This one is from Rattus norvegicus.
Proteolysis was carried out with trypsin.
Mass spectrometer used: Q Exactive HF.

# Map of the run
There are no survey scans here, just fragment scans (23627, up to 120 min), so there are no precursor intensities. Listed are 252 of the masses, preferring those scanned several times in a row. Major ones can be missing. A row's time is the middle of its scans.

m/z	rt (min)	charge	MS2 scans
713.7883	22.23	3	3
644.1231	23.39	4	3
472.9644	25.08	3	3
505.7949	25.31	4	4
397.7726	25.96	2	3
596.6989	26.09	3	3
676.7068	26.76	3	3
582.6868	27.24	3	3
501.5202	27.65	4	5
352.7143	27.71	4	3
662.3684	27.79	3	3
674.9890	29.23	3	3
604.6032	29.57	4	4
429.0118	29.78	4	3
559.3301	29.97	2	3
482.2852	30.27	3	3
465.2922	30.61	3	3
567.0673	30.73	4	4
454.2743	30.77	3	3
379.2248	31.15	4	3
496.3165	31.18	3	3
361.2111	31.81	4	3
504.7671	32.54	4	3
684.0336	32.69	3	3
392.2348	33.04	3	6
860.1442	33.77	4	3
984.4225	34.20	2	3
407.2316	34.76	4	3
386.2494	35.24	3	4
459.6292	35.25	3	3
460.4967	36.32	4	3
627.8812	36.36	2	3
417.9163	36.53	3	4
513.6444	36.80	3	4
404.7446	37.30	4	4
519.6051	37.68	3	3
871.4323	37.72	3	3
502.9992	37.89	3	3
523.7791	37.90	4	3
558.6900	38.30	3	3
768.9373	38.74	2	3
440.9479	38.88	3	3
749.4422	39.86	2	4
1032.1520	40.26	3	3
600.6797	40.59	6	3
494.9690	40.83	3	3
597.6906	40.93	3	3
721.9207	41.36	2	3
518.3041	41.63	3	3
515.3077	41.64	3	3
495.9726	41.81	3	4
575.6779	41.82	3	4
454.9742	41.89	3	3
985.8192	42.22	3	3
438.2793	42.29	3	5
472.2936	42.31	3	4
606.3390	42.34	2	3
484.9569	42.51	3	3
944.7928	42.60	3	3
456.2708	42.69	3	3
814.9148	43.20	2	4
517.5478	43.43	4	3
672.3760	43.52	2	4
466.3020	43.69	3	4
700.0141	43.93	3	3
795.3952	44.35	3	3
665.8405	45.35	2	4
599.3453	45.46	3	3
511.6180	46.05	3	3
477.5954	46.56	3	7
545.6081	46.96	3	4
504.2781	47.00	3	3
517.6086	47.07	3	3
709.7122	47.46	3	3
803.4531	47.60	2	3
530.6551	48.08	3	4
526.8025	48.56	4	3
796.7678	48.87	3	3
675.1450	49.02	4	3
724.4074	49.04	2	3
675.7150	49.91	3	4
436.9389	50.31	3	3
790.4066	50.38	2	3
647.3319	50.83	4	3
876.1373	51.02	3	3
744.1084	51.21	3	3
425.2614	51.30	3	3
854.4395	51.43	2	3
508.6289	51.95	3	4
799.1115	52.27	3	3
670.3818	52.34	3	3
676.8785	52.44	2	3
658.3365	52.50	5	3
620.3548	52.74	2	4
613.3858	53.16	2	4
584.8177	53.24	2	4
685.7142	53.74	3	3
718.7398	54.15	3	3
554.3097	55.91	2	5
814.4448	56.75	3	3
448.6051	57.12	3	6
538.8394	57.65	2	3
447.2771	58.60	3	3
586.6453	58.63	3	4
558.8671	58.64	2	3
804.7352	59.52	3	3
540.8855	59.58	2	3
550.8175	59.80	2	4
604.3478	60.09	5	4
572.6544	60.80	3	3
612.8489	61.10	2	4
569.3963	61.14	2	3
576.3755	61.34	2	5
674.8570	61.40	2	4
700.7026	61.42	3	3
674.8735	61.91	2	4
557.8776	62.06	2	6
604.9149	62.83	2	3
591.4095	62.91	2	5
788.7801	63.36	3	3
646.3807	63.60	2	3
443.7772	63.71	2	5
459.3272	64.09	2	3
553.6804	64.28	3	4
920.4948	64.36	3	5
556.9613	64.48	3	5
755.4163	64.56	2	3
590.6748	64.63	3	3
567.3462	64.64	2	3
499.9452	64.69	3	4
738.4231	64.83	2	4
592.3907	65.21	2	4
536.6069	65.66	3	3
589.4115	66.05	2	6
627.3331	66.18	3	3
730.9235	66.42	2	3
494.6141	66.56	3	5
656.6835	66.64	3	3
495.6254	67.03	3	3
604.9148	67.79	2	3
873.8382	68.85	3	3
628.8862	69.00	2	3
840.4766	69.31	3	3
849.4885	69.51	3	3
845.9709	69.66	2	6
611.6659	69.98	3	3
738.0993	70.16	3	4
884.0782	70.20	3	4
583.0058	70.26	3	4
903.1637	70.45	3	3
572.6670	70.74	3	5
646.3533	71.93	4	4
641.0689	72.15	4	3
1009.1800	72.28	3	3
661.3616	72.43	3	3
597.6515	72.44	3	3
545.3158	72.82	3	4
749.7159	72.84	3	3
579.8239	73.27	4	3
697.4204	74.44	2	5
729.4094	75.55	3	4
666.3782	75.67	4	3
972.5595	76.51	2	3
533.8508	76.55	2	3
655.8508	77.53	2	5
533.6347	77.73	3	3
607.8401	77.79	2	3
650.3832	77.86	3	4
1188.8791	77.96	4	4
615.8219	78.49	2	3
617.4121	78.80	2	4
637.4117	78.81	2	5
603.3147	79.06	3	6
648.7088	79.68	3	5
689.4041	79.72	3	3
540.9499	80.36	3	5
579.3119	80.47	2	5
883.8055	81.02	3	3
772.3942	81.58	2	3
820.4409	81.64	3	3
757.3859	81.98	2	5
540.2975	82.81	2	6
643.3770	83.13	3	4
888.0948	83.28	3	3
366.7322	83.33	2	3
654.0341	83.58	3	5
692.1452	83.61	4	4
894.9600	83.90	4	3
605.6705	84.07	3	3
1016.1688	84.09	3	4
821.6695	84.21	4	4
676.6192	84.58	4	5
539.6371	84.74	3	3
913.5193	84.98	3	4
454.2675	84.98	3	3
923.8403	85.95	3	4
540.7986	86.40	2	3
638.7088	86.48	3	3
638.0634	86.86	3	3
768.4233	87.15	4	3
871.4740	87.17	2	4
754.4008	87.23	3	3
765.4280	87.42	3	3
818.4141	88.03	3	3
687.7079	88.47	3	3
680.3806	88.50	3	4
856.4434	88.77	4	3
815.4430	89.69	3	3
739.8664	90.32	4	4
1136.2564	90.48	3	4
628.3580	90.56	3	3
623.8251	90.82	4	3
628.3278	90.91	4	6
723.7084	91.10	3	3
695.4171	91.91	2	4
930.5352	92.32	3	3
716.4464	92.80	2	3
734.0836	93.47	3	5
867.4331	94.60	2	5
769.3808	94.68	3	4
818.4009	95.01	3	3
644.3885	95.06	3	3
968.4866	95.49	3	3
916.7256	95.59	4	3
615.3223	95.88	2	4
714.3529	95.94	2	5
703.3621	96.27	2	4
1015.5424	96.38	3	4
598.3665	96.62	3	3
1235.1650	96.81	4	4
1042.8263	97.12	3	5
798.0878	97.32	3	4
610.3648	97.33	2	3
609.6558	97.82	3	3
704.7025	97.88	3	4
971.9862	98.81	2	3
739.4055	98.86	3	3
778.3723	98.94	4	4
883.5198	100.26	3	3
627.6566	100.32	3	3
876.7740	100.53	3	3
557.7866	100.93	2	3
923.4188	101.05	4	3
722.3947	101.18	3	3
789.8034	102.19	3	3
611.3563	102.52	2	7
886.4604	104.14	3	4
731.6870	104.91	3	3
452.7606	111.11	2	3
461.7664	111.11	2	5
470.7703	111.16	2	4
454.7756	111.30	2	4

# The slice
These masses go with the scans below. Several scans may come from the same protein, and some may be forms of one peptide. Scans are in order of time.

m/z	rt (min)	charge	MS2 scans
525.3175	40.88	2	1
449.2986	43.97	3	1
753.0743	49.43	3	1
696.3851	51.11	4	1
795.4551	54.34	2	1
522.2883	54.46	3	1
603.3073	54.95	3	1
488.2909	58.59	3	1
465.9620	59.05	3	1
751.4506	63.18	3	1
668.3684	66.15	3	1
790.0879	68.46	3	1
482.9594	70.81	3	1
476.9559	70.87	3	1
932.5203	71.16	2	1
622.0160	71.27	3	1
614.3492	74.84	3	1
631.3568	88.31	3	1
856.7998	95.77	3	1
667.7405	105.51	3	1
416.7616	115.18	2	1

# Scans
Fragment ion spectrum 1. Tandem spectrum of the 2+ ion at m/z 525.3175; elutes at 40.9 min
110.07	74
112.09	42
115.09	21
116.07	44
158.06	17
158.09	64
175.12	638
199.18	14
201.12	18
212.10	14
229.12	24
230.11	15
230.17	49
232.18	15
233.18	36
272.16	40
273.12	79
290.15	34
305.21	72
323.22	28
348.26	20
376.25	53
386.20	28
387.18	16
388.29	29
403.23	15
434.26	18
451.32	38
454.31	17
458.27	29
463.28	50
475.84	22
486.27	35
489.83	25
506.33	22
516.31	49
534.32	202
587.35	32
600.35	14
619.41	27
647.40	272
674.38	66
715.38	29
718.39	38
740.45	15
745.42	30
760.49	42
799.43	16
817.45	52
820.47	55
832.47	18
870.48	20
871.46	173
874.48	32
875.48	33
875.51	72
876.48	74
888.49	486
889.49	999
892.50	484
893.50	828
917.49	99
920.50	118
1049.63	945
Likeliest peptide: [TMTpro]-ASALIDR
Estimated probability: 99%
Identified fragments: 112.09 is Imm-R-NH3 | 158.09 is y1-NH3 | 175.12 is y1 | 272.16 is internal-SAL | 273.12 is y2-NH3 | 290.15 is y2 | 305.21 is cleaved tag | 348.26 is a1 | 376.25 is b1 | 386.20 is y3-NH3 | 403.23 is y3 | 463.28 is b2 | 506.33 is a3 | 516.31 is y4 | 534.32 is b3 | 587.35 is y5 | 619.41 is a4 | 647.40 is b4 | 674.38 is y6 | 760.49 is b5 | 875.51 is b6 | 1049.63 is precursor

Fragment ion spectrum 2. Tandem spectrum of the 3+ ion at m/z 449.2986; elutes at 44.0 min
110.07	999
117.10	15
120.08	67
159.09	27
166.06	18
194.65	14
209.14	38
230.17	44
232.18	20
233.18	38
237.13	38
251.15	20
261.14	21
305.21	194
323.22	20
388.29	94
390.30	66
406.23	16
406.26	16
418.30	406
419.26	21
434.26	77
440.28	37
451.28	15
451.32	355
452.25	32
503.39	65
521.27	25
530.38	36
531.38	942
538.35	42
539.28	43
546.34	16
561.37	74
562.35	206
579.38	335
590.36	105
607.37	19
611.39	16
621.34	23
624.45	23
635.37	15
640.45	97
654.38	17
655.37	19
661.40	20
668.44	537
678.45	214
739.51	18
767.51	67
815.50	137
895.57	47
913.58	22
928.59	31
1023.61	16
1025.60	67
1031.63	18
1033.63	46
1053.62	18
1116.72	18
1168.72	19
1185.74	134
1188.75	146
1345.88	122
Likeliest peptide: [TMTpro]-LLGAVHK[TMTpro]
Estimated probability: 65%
Identified fragments: 110.07 is Imm-H | 209.14 is internal-VH-CO | 237.13 is internal-VH | 305.21 is cleaved tag | 390.30 is a1 | 418.30 is b1 | 451.32 is y1 | 503.39 is a2 | 531.38 is b2 | 815.50 is y5 | 895.57 is b6 | 928.59 is y6 | 1345.88 is precursor

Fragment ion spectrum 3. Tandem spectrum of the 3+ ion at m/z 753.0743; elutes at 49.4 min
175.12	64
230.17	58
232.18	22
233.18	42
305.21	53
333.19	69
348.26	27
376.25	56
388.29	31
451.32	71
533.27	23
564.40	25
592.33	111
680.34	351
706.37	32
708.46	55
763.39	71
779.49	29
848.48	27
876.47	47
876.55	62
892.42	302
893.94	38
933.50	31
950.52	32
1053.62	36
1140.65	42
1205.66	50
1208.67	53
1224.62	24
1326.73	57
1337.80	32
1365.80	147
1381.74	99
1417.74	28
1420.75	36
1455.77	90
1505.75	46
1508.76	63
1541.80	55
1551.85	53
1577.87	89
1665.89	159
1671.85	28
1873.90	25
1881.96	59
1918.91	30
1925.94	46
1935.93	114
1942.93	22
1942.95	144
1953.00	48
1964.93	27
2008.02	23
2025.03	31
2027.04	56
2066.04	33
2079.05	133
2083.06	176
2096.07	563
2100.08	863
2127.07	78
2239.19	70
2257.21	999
Likeliest peptide: [TMTpro]-ATDNGLGK[TMTpro]PDFAEASR
Estimated probability: 99%
Identified fragments: 175.12 is y1 | 305.21 is cleaved tag | 333.19 is y3 | 348.26 is a1 | 376.25 is b1 | 533.27 is y5 | 592.33 is b3 | 680.34 is y6 | 706.37 is b4 | 763.39 is b5 | 848.48 is a6 | 876.47 is b6 | 892.42 is y8 | 933.50 is b7 | 1337.80 is a8 | 1365.80 is b8 | 1381.74 is y10 | 1551.85 is y12 | 1577.87 is b10 | 1665.89 is y13 | 1881.96 is y15 | 2257.21 is precursor

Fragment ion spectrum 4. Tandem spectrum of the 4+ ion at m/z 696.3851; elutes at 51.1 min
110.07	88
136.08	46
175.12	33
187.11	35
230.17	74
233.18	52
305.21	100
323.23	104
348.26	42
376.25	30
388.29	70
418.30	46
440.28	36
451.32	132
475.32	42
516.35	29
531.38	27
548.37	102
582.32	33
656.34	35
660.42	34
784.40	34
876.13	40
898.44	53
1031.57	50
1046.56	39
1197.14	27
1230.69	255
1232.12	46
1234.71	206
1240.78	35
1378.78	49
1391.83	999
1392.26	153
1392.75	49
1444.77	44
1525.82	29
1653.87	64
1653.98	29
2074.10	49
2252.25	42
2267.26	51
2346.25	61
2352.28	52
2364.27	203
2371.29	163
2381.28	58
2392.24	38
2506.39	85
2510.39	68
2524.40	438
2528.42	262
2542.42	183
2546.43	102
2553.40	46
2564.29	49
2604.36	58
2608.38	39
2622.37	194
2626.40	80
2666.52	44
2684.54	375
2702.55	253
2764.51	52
Likeliest peptide: none found

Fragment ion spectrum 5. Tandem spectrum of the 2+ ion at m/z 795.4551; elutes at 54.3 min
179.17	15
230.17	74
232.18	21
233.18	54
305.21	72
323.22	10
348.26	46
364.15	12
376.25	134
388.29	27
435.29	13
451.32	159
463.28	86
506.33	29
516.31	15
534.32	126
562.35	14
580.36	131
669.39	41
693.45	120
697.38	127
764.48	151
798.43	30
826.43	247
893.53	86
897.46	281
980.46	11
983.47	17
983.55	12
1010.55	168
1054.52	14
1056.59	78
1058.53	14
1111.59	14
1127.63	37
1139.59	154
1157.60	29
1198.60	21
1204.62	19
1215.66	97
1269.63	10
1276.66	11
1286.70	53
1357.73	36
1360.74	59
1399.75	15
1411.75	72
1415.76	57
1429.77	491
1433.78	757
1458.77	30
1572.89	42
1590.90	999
Likeliest peptide: [TMTpro]-ASAYEALEK[TMTpro]
Estimated probability: 99%
Identified fragments: 305.21 is cleaved tag | 348.26 is a1 | 364.15 is internal-AYE | 376.25 is b1 | 435.29 is a2 | 451.32 is y1 | 463.28 is b2 | 506.33 is a3 | 516.31 is b3-H2O | 534.32 is b3 | 562.35 is y2-H2O | 580.36 is y2 | 669.39 is a4 | 693.45 is y3 | 697.38 is b4 | 764.48 is y4 | 798.43 is a5 | 826.43 is b5 | 893.53 is y5 | 897.46 is b6 | 1010.55 is b7 | 1056.59 is y6 | 1111.59 is a8 | 1127.63 is y7 | 1139.59 is b8

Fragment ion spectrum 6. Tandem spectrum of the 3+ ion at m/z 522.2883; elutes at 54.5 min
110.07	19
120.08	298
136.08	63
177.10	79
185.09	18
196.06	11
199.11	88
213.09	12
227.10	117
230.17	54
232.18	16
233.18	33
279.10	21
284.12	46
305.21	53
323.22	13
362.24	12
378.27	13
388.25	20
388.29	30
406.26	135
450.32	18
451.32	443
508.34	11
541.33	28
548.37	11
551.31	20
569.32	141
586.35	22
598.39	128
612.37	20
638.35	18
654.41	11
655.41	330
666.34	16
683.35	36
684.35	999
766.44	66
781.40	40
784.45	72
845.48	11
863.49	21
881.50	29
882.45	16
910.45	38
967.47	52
Likeliest peptide: [TMTpro]-TYDPEGFK[TMTpro]
Estimated probability: 99%
Identified fragments: 120.08 is Imm-F | 136.08 is Imm-Y | 185.09 is internal-DP-CO | 199.11 is internal-PE-CO | 213.09 is internal-DP | 227.10 is internal-PE | 279.10 is internal-YD | 284.12 is internal-PEG | 305.21 is cleaved tag | 378.27 is a1 | 406.26 is b1 | 451.32 is y1 | 541.33 is a2 | 551.31 is b2-H2O | 569.32 is b2 | 598.39 is y2 | 655.41 is y3 | 666.34 is b3-H2O | 684.35 is b3 | 766.44 is y4-H2O | 781.40 is b4 | 784.45 is y4 | 863.49 is y5-H2O | 881.50 is y5 | 882.45 is a5 | 910.45 is b5 | 967.47 is b6

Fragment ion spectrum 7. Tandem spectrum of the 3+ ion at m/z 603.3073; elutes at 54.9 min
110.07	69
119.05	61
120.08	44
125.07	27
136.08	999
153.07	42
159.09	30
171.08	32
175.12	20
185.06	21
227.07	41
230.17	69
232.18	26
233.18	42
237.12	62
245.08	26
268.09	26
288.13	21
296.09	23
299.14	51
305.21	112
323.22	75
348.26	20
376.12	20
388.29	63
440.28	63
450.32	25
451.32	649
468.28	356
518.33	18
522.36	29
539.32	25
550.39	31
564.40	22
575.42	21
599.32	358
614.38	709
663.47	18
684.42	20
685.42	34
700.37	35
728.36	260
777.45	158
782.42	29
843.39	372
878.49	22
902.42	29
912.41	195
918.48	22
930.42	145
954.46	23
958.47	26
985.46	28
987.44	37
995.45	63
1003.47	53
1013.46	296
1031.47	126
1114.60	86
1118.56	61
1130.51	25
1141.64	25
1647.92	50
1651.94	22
Likeliest peptide: [TMTpro]-YMEDSTYYK[TMTpro]
Estimated probability: 99%
Identified fragments: 136.08 is Imm-Y | 227.07 is internal-ED-H2O | 245.08 is internal-ED | 305.21 is cleaved tag | 376.12 is internal-MED | 440.28 is a1 | 451.32 is y1 | 468.28 is b1 | 599.32 is b2 | 614.38 is y2 | 700.37 is a3 | 728.36 is b3 | 777.45 is y3 | 843.39 is b4 | 878.49 is y4 | 902.42 is a5 | 912.41 is b5-H2O | 930.42 is b5 | 1003.47 is a6 | 1013.46 is b6-H2O | 1031.47 is b6

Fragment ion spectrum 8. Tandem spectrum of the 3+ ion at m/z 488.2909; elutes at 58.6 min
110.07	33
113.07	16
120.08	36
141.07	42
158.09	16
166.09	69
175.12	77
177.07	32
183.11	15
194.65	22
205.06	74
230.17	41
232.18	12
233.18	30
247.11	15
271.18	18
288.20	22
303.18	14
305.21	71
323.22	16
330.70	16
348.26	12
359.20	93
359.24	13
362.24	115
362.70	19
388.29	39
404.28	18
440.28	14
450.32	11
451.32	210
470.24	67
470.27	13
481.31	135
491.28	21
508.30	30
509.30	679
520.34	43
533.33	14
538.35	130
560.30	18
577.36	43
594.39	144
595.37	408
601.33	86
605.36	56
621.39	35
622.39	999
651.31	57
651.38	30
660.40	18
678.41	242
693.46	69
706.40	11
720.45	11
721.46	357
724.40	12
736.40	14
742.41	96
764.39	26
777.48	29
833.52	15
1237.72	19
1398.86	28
Likeliest peptide: [TMTpro]-GFLVM[Oxidation]GSK[TMTpro]
Estimated probability: 99%
Identified fragments: 120.08 is Imm-F | 177.07 is internal-M[Oxidation]G-CO | 205.06 is internal-M[Oxidation]G | 247.11 is internal-VM[Oxidation] | 305.21 is cleaved tag | 362.24 is b1 | 362.70 is y4-H2O²⁺ | 451.32 is y1 | 481.31 is a2 | 509.30 is b2 | 520.34 is y2-H2O | 538.35 is y2 | 577.36 is y3-H2O | 594.39 is a3 | 595.37 is y3 | 622.39 is b3 | 678.41 is y4-CH4SO | 693.46 is a4 | 721.46 is b4 | 724.40 is y4-H2O | 742.41 is y4 | 777.48 is y5-CH4SO

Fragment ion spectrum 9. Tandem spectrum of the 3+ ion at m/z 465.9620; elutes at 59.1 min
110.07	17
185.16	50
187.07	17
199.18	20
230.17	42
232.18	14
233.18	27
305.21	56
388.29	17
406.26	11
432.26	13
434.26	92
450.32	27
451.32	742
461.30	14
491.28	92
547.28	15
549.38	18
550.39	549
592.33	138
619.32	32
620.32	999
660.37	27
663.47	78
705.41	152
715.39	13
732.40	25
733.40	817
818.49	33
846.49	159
Likeliest peptide: [TMTpro]-EGELLVK[TMTpro]
Estimated probability: 99%
Identified fragments: 187.07 is internal-GE | 305.21 is cleaved tag | 406.26 is a1 | 434.26 is b1 | 451.32 is y1 | 491.28 is b2 | 550.39 is y2 | 592.33 is a3 | 620.32 is b3 | 663.47 is y3 | 705.41 is a4 | 715.39 is b4-H2O | 733.40 is b4 | 818.49 is a5 | 846.49 is b5

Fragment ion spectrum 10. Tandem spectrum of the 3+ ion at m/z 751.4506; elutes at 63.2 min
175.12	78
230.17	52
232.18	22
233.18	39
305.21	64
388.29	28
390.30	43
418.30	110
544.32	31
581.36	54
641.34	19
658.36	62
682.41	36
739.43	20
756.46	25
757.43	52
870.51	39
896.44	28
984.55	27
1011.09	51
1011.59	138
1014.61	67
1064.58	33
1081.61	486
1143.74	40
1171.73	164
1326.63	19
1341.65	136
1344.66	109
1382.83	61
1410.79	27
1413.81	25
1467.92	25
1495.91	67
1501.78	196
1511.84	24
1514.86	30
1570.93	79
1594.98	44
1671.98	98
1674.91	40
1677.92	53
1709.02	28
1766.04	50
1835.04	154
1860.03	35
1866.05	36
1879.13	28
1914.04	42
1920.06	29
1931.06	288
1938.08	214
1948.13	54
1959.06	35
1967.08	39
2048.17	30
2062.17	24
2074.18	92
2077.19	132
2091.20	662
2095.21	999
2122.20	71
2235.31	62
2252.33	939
Likeliest peptide: [TMTpro]-LYTGK[TMTpro]PNLVNGLQAR
Estimated probability: 99%
Identified fragments: 175.12 is y1 | 305.21 is cleaved tag | 390.30 is a1 | 418.30 is b1 | 544.32 is y5 | 581.36 is b2 | 641.34 is y6-NH3 | 658.36 is y6 | 682.41 is b3 | 739.43 is b4 | 757.43 is y7 | 870.51 is y8 | 984.55 is y9 | 1064.58 is y10-NH3 | 1081.61 is y10 | 1143.74 is a5 | 1171.73 is b5 | 1382.83 is b7 | 1467.92 is a8 | 1495.91 is b8 | 1570.93 is y12 | 1594.98 is b9 | 1671.98 is y13 | 1709.02 is b10 | 1766.04 is b11 | 1835.04 is y14 | 1879.13 is b12 | 2252.33 is precursor

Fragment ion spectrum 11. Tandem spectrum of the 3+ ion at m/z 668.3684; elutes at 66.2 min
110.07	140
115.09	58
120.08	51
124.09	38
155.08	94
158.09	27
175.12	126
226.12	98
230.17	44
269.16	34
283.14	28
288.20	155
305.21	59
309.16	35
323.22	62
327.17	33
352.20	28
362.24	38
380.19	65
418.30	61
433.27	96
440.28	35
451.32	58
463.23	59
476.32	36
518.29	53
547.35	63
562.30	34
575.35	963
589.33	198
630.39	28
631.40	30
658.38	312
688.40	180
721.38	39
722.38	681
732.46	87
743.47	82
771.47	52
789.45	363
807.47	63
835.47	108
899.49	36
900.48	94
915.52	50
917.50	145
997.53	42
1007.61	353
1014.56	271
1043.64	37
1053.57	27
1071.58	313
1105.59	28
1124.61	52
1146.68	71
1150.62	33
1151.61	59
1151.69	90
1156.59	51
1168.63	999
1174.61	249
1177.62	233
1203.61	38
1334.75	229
Likeliest peptide: [TMTpro]-GAAAM[Oxidation]IPGPQTVATEIR
Estimated probability: 99%
Identified fragments: 155.08 is internal-PG | 158.09 is y1-NH3 | 175.12 is y1 | 226.12 is internal-PQ | 283.14 is internal-GPQ | 288.20 is y2 | 305.21 is cleaved tag | 309.16 is internal-PQT-H2O | 327.17 is internal-PQT | 362.24 is b1 | 380.19 is internal-PGPQ | 433.27 is b2 | 476.32 is a3 | 518.29 is y4 | 547.35 is a4 | 575.35 is b4 | 589.33 is y5 | 658.38 is b5-CH4SO | 688.40 is y6 | 722.38 is b5 | 789.45 is y7 | 807.47 is a6 | 835.47 is b6 | 899.49 is y8-H2O | 900.48 is y8-NH3 | 917.50 is y8 | 997.53 is y9-NH3 | 1014.56 is y9 | 1053.57 is y10-H2O | 1071.58 is y10 | 1150.62 is y11-H2O | 1151.61 is y11-NH3 | 1168.63 is y11

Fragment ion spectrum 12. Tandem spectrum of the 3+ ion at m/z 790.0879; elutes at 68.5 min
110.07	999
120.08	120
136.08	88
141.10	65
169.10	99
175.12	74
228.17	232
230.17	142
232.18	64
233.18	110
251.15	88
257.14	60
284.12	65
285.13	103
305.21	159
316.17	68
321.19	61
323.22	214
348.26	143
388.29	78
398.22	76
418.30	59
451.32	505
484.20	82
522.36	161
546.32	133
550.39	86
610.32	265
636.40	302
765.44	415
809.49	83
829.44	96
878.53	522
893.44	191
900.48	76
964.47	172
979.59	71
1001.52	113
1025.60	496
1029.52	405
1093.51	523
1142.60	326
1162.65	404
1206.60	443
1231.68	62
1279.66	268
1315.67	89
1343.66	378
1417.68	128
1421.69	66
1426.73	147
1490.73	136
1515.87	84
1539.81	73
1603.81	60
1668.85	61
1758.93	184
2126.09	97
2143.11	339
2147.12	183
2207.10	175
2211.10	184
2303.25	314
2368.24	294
Likeliest peptide: [TMTpro]-GM[Oxidation]TPGEAEIHFLENAK[TMTpro]
Estimated probability: 99%
Identified fragments: 110.07 is Imm-H | 120.08 is Imm-F | 251.15 is internal-IH | 257.14 is internal-HF-CO | 284.12 is internal-PGE | 285.13 is internal-HF | 305.21 is cleaved tag | 398.22 is internal-IHF | 451.32 is y1 | 484.20 is internal-PGEAE | 522.36 is y2 | 546.32 is b3-CH4SO | 610.32 is b3 | 636.40 is y3 | 765.44 is y4 | 829.44 is b6-CH4SO | 878.53 is y5 | 893.44 is b6 | 900.48 is b7-CH4SO | 964.47 is b7 | 1025.60 is y6 | 1029.52 is b8-CH4SO | 1093.51 is b8 | 1142.60 is b9-CH4SO | 1162.65 is y7 | 1206.60 is b9 | 1279.66 is b10-CH4SO | 1315.67 is a10 | 1343.66 is b10 | 1426.73 is b11-CH4SO | 1490.73 is b11 | 1539.81 is b12-CH4SO | 1603.81 is b12 | 1668.85 is b13-CH4SO | 1758.93 is y13 | 2368.24 is precursor

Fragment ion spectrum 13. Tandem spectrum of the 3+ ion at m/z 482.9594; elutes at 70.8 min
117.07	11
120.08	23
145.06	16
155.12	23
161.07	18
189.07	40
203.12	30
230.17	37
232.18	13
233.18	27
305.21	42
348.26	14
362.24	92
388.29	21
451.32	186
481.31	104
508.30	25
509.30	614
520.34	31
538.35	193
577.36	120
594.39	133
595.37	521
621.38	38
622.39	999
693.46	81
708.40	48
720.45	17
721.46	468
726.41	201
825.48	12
Relative to scan 8, the neutral mass is about 15.99 Da lighter. The peaks in common include scan 8's b1, b2, b3, b4, y1, y2 and y3. Moved by the same mass: scan 8's y4 to 726.41.
Likeliest peptide: [TMTpro]-GFLVMGSK[TMTpro]
Estimated probability: 99%
Identified fragments: 117.07 is internal-GS-CO | 120.08 is Imm-F | 145.06 is internal-GS | 161.07 is internal-MG-CO | 189.07 is internal-MG | 305.21 is cleaved tag | 362.24 is b1 | 451.32 is y1 | 481.31 is a2 | 509.30 is b2 | 520.34 is y2-H2O | 538.35 is y2 | 577.36 is y3-H2O | 594.39 is a3 | 595.37 is y3 | 622.39 is b3 | 693.46 is a4 | 708.40 is y4-H2O | 721.46 is b4 | 726.41 is y4 | 825.48 is y5

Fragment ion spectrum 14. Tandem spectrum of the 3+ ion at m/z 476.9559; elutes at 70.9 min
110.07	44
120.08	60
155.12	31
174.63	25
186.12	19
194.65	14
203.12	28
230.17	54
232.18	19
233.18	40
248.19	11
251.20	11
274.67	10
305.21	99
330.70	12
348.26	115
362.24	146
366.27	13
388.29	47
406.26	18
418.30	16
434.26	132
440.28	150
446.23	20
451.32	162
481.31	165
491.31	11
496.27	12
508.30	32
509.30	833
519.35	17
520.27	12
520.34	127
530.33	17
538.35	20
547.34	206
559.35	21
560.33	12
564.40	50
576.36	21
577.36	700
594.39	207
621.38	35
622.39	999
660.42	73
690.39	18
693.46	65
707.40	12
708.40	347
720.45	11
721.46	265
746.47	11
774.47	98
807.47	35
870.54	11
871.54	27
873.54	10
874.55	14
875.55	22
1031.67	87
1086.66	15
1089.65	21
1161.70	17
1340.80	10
Against scan 13, the neutral mass is about 18.01 Da lighter. The peaks in common include that scan's b1, b2, b3, b4 and y1. Moved by the same mass: that scan's y2 to 520.34, y3 to 577.36, y4 to 708.40, y5 to 807.47.
Likeliest peptide: [TMTpro]-GFLVMGS[Dehydrated]K[TMTpro]
Estimated probability: 90%
Identified fragments: 120.08 is Imm-F | 305.21 is cleaved tag | 362.24 is b1 | 451.32 is y1 | 481.31 is a2 | 509.30 is b2 | 520.34 is y2 | 559.35 is y3-H2O | 560.33 is y3-NH3 | 577.36 is y3 | 594.39 is a3 | 622.39 is b3 | 690.39 is y4-H2O | 693.46 is a4 | 708.40 is y4 | 721.46 is b4 | 807.47 is y5

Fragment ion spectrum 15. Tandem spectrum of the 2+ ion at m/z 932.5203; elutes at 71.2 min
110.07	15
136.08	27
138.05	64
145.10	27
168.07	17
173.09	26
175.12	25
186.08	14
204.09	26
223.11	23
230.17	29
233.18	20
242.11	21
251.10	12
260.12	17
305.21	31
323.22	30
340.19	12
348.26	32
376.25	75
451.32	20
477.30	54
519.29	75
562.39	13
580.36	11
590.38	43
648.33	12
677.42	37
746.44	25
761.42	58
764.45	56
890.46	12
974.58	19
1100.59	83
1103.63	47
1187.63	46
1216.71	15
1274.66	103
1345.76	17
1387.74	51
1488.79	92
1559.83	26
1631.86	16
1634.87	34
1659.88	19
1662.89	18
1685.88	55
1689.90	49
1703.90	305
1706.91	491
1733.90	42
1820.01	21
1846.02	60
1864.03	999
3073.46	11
Likeliest peptide: [TMTpro]-ATISSPLELEGTVSR
Estimated probability: 99%
Identified fragments: 175.12 is y1 | 305.21 is cleaved tag | 340.19 is internal-PLE | 348.26 is a1 | 376.25 is b1 | 477.30 is b2 | 519.29 is y5 | 562.39 is a3 | 590.38 is b3 | 648.33 is y6 | 677.42 is b4 | 746.44 is b5-H2O | 761.42 is y7 | 764.45 is b5 | 890.46 is y8 | 974.58 is b7 | 1100.59 is y10 | 1103.63 is b8 | 1187.63 is y11 | 1216.71 is b9 | 1274.66 is y12 | 1345.76 is b10 | 1387.74 is y13 | 1488.79 is y14 | 1864.03 is precursor

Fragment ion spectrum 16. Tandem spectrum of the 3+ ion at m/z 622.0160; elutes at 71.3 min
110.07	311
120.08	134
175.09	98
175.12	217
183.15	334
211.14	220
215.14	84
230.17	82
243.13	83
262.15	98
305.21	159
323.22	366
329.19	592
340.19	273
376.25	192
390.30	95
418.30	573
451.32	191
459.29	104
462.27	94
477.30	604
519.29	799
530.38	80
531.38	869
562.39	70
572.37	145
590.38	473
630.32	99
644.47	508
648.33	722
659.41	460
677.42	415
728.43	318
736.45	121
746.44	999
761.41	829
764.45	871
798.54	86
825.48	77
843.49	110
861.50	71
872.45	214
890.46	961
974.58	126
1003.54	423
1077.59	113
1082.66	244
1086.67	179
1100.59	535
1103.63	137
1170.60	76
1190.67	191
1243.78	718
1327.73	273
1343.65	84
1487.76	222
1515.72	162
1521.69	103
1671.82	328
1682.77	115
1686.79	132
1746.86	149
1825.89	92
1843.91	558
Same neutral mass as scan 15, in a different charge state and at about the same time. Shared peaks include that scan's b7, b8, y1, y5, y6, y7, y8 and y10.
Likeliest peptide: [TMTpro]-ATISSPLELEGTVSR
Estimated probability: 99%
Identified fragments: 175.12 is y1 | 183.15 is internal-PL-CO | 211.14 is internal-PL | 215.14 is internal-TI | 243.13 is internal-LE | 262.15 is y2 | 305.21 is cleaved tag | 340.19 is internal-PLE | 376.25 is b1 | 459.29 is b2-H2O | 462.27 is y4 | 477.30 is b2 | 519.29 is y5 | 562.39 is a3 | 572.37 is b3-H2O | 590.38 is b3 | 630.32 is y6-H2O | 648.33 is y6 | 659.41 is b4-H2O | 677.42 is b4 | 736.45 is a5 | 746.44 is b5-H2O | 761.41 is y7 | 764.45 is b5 | 843.49 is b6-H2O | 861.50 is b6 | 872.45 is y8-H2O | 890.46 is y8 | 974.58 is b7 | 1003.54 is y9 | 1100.59 is y10 | 1103.63 is b8 | 1170.60 is y11-NH3

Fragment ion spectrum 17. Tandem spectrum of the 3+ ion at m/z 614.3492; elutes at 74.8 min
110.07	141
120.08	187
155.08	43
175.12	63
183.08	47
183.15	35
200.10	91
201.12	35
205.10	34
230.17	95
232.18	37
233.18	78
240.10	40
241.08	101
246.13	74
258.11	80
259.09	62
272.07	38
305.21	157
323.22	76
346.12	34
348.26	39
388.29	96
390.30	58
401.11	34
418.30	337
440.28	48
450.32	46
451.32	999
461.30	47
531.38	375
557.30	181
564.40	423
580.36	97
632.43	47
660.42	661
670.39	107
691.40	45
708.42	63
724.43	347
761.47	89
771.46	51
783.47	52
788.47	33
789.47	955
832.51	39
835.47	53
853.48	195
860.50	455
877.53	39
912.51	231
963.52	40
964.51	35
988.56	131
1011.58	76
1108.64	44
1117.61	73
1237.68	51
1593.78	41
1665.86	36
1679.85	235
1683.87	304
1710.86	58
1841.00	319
Likeliest peptide: [TMTpro]-LLEEAQEC[Carbamidomethyl]LK[TMTpro]
Estimated probability: 99%
Identified fragments: 200.10 is internal-AQ | 240.10 is internal-QE-H2O | 241.08 is internal-EE-H2O | 258.11 is internal-QE | 259.09 is internal-EE | 305.21 is cleaved tag | 390.30 is a1 | 418.30 is b1 | 451.32 is y1 | 531.38 is b2 | 564.40 is y2 | 632.43 is a3 | 660.42 is b3 | 724.43 is y3 | 761.47 is a4 | 771.46 is b4-H2O | 789.47 is b4 | 832.51 is a5 | 835.47 is y4-H2O | 853.48 is y4 | 860.50 is b5 | 963.52 is y5-H2O | 964.51 is y5-NH3 | 988.56 is b6 | 1117.61 is b7

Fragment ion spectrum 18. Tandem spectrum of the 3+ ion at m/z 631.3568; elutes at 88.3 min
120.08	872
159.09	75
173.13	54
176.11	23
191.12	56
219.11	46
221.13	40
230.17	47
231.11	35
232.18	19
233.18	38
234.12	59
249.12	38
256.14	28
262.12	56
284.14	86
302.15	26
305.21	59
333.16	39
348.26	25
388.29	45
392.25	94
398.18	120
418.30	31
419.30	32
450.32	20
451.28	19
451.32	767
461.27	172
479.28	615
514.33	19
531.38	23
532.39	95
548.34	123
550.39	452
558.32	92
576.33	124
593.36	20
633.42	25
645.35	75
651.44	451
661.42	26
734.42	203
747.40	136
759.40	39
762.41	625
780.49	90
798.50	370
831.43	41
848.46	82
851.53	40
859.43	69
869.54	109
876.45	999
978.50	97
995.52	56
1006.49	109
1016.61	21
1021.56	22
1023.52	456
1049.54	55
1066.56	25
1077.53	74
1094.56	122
Likeliest peptide: [TMTpro]-SSPWNFAFTVK[TMTpro]
Estimated probability: 99%
Identified fragments: 120.08 is Imm-F | 159.09 is Imm-W | 191.12 is internal-FA-CO | 219.11 is internal-FA | 221.13 is internal-FT-CO | 231.11 is internal-FT-H2O | 234.12 is internal-NF-CO | 249.12 is internal-FT | 256.14 is internal-PW-CO | 262.12 is internal-NF | 284.14 is internal-PW | 305.21 is cleaved tag | 333.16 is internal-NFA | 392.25 is b1 | 398.18 is internal-PWN | 451.28 is a2 | 451.32 is y1 | 461.27 is b2-H2O | 479.28 is b2 | 548.34 is a3 | 550.39 is y2 | 558.32 is b3-H2O | 576.33 is b3 | 633.42 is y3-H2O | 651.44 is y3 | 734.42 is a4 | 762.41 is b4 | 780.49 is y4-H2O | 798.50 is y4 | 848.46 is a5 | 851.53 is y5-H2O | 859.43 is b5-NH3 | 869.54 is y5 | 876.45 is b5 | 995.52 is a6 | 1006.49 is b6-NH3 | 1016.61 is y6 | 1023.52 is b6 | 1066.56 is a7 | 1077.53 is b7-NH3 | 1094.56 is b7

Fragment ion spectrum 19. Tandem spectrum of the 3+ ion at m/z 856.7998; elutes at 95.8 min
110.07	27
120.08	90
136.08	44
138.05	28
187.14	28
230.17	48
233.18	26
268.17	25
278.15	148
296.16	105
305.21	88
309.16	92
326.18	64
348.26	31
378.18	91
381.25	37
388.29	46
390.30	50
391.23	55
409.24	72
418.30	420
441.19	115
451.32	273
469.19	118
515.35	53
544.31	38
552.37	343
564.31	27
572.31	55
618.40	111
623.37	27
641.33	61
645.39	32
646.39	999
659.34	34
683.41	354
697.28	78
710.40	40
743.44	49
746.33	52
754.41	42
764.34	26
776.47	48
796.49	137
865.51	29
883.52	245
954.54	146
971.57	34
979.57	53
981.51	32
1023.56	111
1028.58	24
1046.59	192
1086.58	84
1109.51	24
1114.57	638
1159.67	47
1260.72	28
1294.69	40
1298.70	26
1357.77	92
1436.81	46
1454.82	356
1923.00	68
Likeliest peptide: [TMTpro]-LPMPPNC[Carbamidomethyl]PPTLYSLMTK[TMTpro]
Estimated probability: 99%
Identified fragments: 136.08 is Imm-Y | 278.15 is internal-PPT-H2O | 296.16 is internal-PPT | 305.21 is cleaved tag | 309.16 is internal-PPN | 390.30 is a1 | 409.24 is internal-PPTL | 418.30 is b1 | 451.32 is y1 | 469.19 is internal-PPNC[Carbamidomethyl] | 515.35 is b2 | 552.37 is y2 | 572.31 is internal-PPTLY | 618.40 is a3 | 646.39 is b3 | 659.34 is internal-PPTLYS | 683.41 is y3 | 697.28 is internal-PMPPNC[Carbamidomethyl] | 743.44 is b4 | 796.49 is y4 | 865.51 is y5-H2O | 883.52 is y5 | 954.54 is b6 | 1028.58 is y6-H2O | 1046.59 is y6 | 1086.58 is a7 | 1114.57 is b7 | 1159.67 is y7 | 1260.72 is y8 | 1357.77 is y9 | 1436.81 is y10-H2O | 1454.82 is y10 | 1923.00 is y14

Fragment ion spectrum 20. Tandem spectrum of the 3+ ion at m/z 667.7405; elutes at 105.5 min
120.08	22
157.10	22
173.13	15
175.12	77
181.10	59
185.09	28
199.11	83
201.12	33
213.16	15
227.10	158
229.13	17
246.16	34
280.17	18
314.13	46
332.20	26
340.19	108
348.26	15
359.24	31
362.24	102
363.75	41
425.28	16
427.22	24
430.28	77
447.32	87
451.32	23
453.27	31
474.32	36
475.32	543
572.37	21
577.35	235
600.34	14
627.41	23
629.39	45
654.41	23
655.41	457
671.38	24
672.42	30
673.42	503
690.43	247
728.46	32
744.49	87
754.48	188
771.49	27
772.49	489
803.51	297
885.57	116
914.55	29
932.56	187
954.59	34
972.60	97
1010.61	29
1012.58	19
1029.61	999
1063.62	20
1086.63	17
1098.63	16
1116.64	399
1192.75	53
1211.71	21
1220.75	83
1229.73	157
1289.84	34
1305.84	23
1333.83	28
Likeliest peptide: [TMTpro]-GIPTVLSPELLFALAR
Estimated probability: 99%
Identified fragments: 120.08 is Imm-F | 157.10 is internal-SP-CO | 173.13 is internal-TV-CO | 175.12 is y1 | 181.10 is internal-PT-H2O | 185.09 is internal-SP | 199.11 is internal-PT | 201.12 is internal-TV | 213.16 is internal-VL | 227.10 is internal-PE | 229.13 is y2-NH3 | 246.16 is y2 | 314.13 is internal-SPE | 332.20 is internal-LFA | 340.19 is internal-PEL | 359.24 is y3 | 362.24 is b1 | 427.22 is internal-LSPE | 430.28 is y4 | 447.32 is a2 | 453.27 is internal-PELL | 475.32 is b2 | 572.37 is b3 | 577.35 is y5 | 600.34 is internal-PELLF | 655.41 is b4-H2O | 671.38 is internal-PELLFA | 673.42 is b4 | 690.43 is y6 | 744.49 is a5 | 754.48 is b5-H2O | 772.49 is b5 | 803.51 is y7 | 885.57 is b6 | 914.55 is y8-H2O | 932.56 is y8 | 954.59 is b7-H2O | 972.60 is b7 | 1012.58 is y9-NH3 | 1029.61 is y9 | 1098.63 is y10-H2O | 1116.64 is y10 | 1211.71 is y11-H2O | 1229.73 is y11

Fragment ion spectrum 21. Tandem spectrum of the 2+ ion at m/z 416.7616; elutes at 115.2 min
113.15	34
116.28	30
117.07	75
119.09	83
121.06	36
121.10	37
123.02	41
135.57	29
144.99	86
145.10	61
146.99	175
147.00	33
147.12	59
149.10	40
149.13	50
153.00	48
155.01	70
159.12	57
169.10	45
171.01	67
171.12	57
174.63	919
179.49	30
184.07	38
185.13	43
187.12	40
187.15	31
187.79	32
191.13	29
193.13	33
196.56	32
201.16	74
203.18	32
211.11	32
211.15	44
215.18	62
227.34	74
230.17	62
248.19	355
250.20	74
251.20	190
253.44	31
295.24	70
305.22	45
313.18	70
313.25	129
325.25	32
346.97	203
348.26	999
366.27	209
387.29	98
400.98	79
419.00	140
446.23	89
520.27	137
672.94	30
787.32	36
Likeliest peptide: no reliable match

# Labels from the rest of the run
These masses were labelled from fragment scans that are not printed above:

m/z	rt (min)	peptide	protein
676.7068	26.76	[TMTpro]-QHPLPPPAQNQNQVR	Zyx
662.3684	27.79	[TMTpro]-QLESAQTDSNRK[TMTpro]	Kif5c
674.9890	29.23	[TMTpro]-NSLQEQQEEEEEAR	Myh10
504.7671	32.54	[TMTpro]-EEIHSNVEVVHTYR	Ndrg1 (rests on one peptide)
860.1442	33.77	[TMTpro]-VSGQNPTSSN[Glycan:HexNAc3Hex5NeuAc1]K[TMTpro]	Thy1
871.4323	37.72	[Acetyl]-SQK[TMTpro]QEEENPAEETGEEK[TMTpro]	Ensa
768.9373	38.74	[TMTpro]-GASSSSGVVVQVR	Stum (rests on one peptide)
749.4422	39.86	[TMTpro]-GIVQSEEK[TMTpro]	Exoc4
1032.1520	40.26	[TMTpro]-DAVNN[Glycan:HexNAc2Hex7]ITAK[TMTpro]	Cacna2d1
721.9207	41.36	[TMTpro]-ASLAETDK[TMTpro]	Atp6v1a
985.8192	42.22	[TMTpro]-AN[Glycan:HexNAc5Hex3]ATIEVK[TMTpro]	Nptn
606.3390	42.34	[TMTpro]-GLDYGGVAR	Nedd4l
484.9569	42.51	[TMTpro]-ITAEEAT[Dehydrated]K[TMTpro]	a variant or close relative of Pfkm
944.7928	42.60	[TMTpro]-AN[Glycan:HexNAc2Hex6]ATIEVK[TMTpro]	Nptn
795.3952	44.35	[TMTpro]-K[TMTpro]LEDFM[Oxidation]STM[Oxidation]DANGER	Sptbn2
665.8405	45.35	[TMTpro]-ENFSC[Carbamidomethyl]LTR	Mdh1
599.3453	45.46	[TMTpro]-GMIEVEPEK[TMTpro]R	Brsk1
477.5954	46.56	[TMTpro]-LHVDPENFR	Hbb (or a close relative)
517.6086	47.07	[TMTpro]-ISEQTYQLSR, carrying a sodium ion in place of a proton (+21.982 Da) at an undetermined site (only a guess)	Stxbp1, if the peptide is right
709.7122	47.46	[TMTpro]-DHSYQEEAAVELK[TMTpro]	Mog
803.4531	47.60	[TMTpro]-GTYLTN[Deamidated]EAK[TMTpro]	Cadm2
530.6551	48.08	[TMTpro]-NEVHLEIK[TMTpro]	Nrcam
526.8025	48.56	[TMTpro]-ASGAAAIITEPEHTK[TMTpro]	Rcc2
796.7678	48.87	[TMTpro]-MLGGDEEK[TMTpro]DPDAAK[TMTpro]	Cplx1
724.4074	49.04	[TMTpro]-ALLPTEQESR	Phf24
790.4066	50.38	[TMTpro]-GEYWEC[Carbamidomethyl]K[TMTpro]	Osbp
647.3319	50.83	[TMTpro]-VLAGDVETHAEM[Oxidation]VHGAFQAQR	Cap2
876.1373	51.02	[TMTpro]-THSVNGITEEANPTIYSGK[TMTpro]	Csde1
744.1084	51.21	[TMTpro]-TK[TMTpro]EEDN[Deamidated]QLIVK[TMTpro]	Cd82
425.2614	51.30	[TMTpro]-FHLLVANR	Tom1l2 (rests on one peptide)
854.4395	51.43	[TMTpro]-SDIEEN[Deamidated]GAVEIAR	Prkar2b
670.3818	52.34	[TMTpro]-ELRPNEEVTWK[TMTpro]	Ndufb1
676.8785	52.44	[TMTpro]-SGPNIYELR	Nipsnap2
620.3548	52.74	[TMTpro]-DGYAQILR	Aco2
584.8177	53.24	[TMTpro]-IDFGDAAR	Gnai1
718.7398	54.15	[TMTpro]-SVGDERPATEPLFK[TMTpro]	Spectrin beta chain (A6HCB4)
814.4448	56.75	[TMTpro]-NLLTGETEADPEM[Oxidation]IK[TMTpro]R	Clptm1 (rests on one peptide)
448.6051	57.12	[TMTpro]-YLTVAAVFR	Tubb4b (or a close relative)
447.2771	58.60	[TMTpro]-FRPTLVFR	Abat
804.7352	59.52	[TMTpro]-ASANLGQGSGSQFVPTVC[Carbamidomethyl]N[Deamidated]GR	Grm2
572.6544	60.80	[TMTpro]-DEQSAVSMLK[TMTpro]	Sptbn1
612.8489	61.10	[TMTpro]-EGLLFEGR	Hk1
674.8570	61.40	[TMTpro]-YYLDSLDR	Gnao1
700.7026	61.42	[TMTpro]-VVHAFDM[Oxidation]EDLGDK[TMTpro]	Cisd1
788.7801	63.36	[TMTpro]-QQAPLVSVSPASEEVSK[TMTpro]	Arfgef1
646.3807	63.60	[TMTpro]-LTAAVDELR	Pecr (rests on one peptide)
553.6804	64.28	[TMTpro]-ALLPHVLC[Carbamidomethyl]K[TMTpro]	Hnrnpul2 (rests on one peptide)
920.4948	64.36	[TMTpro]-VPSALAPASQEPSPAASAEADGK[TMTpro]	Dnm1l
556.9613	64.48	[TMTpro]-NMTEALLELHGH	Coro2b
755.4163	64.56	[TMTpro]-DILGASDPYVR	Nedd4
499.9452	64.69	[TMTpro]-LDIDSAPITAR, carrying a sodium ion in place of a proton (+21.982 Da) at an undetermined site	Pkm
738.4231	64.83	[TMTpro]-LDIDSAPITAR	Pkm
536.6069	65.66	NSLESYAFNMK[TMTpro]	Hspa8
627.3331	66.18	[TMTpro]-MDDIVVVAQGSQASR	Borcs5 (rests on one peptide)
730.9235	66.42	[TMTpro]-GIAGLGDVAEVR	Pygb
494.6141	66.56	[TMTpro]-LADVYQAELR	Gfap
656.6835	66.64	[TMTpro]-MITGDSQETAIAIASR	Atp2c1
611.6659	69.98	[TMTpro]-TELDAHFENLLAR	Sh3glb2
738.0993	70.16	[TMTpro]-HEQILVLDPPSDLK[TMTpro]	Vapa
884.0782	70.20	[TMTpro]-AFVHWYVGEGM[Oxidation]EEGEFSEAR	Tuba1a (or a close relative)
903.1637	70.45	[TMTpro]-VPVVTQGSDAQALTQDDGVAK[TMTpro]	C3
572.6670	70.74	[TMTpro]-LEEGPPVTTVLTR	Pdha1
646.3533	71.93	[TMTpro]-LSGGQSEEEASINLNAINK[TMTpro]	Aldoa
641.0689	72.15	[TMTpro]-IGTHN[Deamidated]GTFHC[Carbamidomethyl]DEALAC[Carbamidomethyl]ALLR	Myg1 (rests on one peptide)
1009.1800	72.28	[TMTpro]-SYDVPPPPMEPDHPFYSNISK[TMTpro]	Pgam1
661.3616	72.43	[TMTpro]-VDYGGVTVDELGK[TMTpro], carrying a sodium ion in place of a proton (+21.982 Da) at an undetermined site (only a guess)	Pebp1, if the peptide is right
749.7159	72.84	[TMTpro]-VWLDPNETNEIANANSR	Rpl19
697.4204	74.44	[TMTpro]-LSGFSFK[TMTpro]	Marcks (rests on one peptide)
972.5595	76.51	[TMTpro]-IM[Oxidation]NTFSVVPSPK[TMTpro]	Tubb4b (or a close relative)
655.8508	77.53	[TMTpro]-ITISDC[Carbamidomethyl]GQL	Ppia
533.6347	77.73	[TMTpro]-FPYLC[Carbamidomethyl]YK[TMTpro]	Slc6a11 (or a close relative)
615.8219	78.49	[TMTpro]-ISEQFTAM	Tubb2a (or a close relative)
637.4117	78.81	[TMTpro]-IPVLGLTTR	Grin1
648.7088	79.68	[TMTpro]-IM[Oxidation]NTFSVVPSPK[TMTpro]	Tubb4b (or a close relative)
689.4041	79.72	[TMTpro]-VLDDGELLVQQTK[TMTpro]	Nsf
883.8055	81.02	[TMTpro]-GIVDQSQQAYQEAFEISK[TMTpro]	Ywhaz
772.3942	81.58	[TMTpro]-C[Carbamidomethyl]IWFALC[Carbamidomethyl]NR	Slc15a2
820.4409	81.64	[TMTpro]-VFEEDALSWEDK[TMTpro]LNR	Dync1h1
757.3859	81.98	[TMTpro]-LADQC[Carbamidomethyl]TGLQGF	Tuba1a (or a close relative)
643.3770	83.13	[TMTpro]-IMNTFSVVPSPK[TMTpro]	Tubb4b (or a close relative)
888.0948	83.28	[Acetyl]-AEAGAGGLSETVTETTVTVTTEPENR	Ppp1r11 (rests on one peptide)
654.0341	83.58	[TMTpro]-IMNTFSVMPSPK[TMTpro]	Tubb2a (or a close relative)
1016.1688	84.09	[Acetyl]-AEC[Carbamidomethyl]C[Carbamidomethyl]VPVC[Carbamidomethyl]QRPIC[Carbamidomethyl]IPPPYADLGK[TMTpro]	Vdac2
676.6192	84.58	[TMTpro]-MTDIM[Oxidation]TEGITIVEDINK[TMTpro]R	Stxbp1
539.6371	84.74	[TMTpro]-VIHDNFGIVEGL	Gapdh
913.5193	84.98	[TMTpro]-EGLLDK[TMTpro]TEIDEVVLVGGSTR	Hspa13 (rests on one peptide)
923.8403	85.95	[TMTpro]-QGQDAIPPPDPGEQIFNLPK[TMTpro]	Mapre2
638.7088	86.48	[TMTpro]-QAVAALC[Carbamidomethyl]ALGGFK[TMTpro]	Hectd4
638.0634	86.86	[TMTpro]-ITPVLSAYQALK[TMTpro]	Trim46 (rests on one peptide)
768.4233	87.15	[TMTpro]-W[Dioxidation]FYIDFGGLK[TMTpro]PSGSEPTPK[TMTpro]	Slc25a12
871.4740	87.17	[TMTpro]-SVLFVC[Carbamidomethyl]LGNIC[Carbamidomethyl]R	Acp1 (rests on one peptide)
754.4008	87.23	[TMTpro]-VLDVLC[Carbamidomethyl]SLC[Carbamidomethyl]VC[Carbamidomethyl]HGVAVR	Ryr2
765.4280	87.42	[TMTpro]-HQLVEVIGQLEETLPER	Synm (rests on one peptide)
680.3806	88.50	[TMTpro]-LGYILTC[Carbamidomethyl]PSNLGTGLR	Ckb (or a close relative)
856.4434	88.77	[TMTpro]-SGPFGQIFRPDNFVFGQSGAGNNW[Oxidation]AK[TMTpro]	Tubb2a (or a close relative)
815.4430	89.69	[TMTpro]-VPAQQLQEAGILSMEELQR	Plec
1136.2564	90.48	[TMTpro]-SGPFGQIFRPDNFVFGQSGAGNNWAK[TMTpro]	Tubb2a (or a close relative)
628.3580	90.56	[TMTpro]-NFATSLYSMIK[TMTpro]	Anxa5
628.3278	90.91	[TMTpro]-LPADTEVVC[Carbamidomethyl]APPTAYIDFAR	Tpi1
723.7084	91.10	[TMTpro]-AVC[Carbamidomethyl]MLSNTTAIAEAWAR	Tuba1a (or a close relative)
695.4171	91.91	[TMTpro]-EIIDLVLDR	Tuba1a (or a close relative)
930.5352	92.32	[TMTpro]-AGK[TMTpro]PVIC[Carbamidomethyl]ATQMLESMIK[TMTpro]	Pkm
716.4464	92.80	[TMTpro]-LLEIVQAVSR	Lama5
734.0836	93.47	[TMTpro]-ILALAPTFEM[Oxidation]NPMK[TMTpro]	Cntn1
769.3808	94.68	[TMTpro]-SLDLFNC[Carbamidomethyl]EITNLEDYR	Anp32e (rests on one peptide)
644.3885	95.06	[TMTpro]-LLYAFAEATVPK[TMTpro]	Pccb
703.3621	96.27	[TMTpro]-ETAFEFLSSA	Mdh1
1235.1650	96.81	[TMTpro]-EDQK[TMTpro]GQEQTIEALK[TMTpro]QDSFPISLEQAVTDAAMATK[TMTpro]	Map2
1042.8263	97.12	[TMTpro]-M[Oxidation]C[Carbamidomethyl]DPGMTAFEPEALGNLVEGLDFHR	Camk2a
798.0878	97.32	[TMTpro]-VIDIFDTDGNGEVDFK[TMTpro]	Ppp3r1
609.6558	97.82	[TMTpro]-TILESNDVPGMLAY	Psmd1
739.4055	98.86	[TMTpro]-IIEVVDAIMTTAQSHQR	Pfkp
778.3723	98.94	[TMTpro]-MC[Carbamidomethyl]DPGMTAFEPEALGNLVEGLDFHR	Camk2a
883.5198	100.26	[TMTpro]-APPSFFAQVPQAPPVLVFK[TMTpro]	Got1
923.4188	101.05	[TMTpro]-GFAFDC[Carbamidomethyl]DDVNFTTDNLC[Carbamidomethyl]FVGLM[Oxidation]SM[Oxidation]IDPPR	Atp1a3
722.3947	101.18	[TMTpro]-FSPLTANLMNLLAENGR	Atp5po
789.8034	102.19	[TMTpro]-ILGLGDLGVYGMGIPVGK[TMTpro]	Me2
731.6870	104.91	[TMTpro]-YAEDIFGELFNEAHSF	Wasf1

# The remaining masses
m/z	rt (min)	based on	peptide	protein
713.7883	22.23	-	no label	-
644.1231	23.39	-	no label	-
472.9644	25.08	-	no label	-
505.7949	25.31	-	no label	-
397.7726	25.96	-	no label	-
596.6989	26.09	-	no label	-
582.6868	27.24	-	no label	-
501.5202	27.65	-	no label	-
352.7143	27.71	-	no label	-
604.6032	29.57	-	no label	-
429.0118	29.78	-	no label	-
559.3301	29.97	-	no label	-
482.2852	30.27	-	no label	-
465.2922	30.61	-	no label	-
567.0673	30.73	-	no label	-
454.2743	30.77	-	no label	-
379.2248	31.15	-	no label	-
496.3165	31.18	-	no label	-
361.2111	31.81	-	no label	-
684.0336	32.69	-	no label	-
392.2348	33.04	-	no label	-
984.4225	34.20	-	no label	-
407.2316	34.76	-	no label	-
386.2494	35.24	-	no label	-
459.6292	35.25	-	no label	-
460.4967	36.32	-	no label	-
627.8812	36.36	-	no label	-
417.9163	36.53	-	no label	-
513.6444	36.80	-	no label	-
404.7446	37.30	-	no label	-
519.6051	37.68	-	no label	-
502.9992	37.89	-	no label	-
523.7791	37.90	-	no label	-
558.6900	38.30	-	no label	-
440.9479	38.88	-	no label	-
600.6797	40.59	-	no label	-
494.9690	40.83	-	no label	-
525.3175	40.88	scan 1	[TMTpro]-ASALIDR	Epb41l1
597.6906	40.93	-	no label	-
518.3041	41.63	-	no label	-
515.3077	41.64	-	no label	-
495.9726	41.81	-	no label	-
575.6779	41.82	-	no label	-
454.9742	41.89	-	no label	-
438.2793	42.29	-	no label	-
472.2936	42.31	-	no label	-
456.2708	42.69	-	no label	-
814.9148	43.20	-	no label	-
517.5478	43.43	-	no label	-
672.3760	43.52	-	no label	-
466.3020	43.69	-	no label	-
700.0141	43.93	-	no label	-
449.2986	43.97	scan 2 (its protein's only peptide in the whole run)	[TMTpro]-LLGAVHK[TMTpro] (uncertain)	Mtnap1, if the peptide is right (rests on one peptide)
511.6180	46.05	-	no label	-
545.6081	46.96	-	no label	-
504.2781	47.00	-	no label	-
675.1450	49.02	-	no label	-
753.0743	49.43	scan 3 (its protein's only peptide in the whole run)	[TMTpro]-ATDNGLGK[TMTpro]PDFAEASR	Kcna6 (rests on one peptide)
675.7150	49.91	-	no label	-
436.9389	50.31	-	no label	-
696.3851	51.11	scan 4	no label	-
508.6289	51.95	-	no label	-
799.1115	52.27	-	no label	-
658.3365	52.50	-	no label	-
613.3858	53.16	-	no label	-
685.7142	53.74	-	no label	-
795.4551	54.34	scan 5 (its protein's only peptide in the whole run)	[TMTpro]-ASAYEALEK[TMTpro]	Tomm34 (rests on one peptide)
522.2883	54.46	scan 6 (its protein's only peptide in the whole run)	[TMTpro]-TYDPEGFK[TMTpro]	Nudt11 (rests on one peptide)
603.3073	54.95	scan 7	[TMTpro]-YMEDSTYYK[TMTpro]	Ptk2
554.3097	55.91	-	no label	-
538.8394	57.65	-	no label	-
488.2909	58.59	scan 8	[TMTpro]-GFLVM[Oxidation]GSK[TMTpro]	Epb41l1
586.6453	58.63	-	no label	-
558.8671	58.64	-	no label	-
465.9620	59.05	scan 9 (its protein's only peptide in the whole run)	[TMTpro]-EGELLVK[TMTpro]	Acsf3 (rests on one peptide)
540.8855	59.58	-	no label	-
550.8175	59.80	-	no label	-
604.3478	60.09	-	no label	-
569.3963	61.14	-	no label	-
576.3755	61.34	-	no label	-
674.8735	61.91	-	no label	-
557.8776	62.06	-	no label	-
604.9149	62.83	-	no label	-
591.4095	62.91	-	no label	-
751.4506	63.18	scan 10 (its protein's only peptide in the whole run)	[TMTpro]-LYTGK[TMTpro]PNLVNGLQAR	Erg28 (rests on one peptide)
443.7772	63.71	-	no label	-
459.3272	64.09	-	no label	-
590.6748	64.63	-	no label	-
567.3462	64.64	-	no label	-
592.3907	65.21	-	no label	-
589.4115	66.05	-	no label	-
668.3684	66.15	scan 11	[TMTpro]-GAAAM[Oxidation]IPGPQTVATEIR	Epb41l1
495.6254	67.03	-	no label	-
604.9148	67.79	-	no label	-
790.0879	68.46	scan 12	[TMTpro]-GM[Oxidation]TPGEAEIHFLENAK[TMTpro]	Epb41l1
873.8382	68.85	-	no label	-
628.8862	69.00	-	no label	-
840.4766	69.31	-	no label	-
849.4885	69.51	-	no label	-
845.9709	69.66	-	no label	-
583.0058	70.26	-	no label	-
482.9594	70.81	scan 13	[TMTpro]-GFLVMGSK[TMTpro]	Epb41l1
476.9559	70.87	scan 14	[TMTpro]-GFLVMGS[Dehydrated]K[TMTpro]	Epb41l1
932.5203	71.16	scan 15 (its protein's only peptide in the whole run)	[TMTpro]-ATISSPLELEGTVSR	Borcs6 (rests on one peptide)
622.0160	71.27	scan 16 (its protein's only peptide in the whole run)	[TMTpro]-ATISSPLELEGTVSR	Borcs6 (rests on one peptide)
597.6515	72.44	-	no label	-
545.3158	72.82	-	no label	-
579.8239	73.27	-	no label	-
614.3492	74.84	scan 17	[TMTpro]-LLEEAQEC[Carbamidomethyl]LK[TMTpro]	Zw10
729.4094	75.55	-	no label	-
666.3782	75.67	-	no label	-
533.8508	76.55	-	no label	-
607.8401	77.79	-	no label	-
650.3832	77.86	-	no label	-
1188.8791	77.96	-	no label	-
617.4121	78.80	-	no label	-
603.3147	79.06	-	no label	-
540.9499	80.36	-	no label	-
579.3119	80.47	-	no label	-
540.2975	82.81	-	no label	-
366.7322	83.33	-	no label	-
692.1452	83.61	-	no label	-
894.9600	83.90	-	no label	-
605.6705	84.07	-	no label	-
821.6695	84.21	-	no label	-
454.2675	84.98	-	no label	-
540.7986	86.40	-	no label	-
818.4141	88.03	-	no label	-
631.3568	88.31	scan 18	[TMTpro]-SSPWNFAFTVK[TMTpro]	Epb41l1
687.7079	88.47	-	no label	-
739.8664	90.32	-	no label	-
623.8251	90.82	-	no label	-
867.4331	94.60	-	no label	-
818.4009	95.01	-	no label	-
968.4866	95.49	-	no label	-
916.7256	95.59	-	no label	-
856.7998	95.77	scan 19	[TMTpro]-LPMPPNC[Carbamidomethyl]PPTLYSLMTK[TMTpro]	Ptk2
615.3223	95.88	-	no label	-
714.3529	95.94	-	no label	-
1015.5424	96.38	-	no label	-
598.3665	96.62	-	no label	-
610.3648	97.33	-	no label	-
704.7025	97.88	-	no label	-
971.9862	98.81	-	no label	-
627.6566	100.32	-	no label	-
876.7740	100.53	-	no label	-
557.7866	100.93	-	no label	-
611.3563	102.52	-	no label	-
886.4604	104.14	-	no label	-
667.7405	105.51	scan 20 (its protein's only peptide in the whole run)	[TMTpro]-GIPTVLSPELLFALAR	Fucose mutarotase (A6HXF9) (rests on one peptide)
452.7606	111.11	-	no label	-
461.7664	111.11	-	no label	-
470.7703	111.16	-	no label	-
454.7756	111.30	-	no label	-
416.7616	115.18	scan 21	no label	-

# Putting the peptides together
- Scans 1, 8, 11, 12, 13, 14 and 18: 5 peptides of Band 4.1-like protein 1 (Epb41l1, Q9WTP0). These scans cover residues 164-174, 263-278, 385-392, 406-412 and 763-779 of its 879 residues.
- Scans 7 and 19: 2 peptides of Focal adhesion kinase 1 (Ptk2, O35346). These scans cover residues 570-578 and 641-657 of its 1055 residues.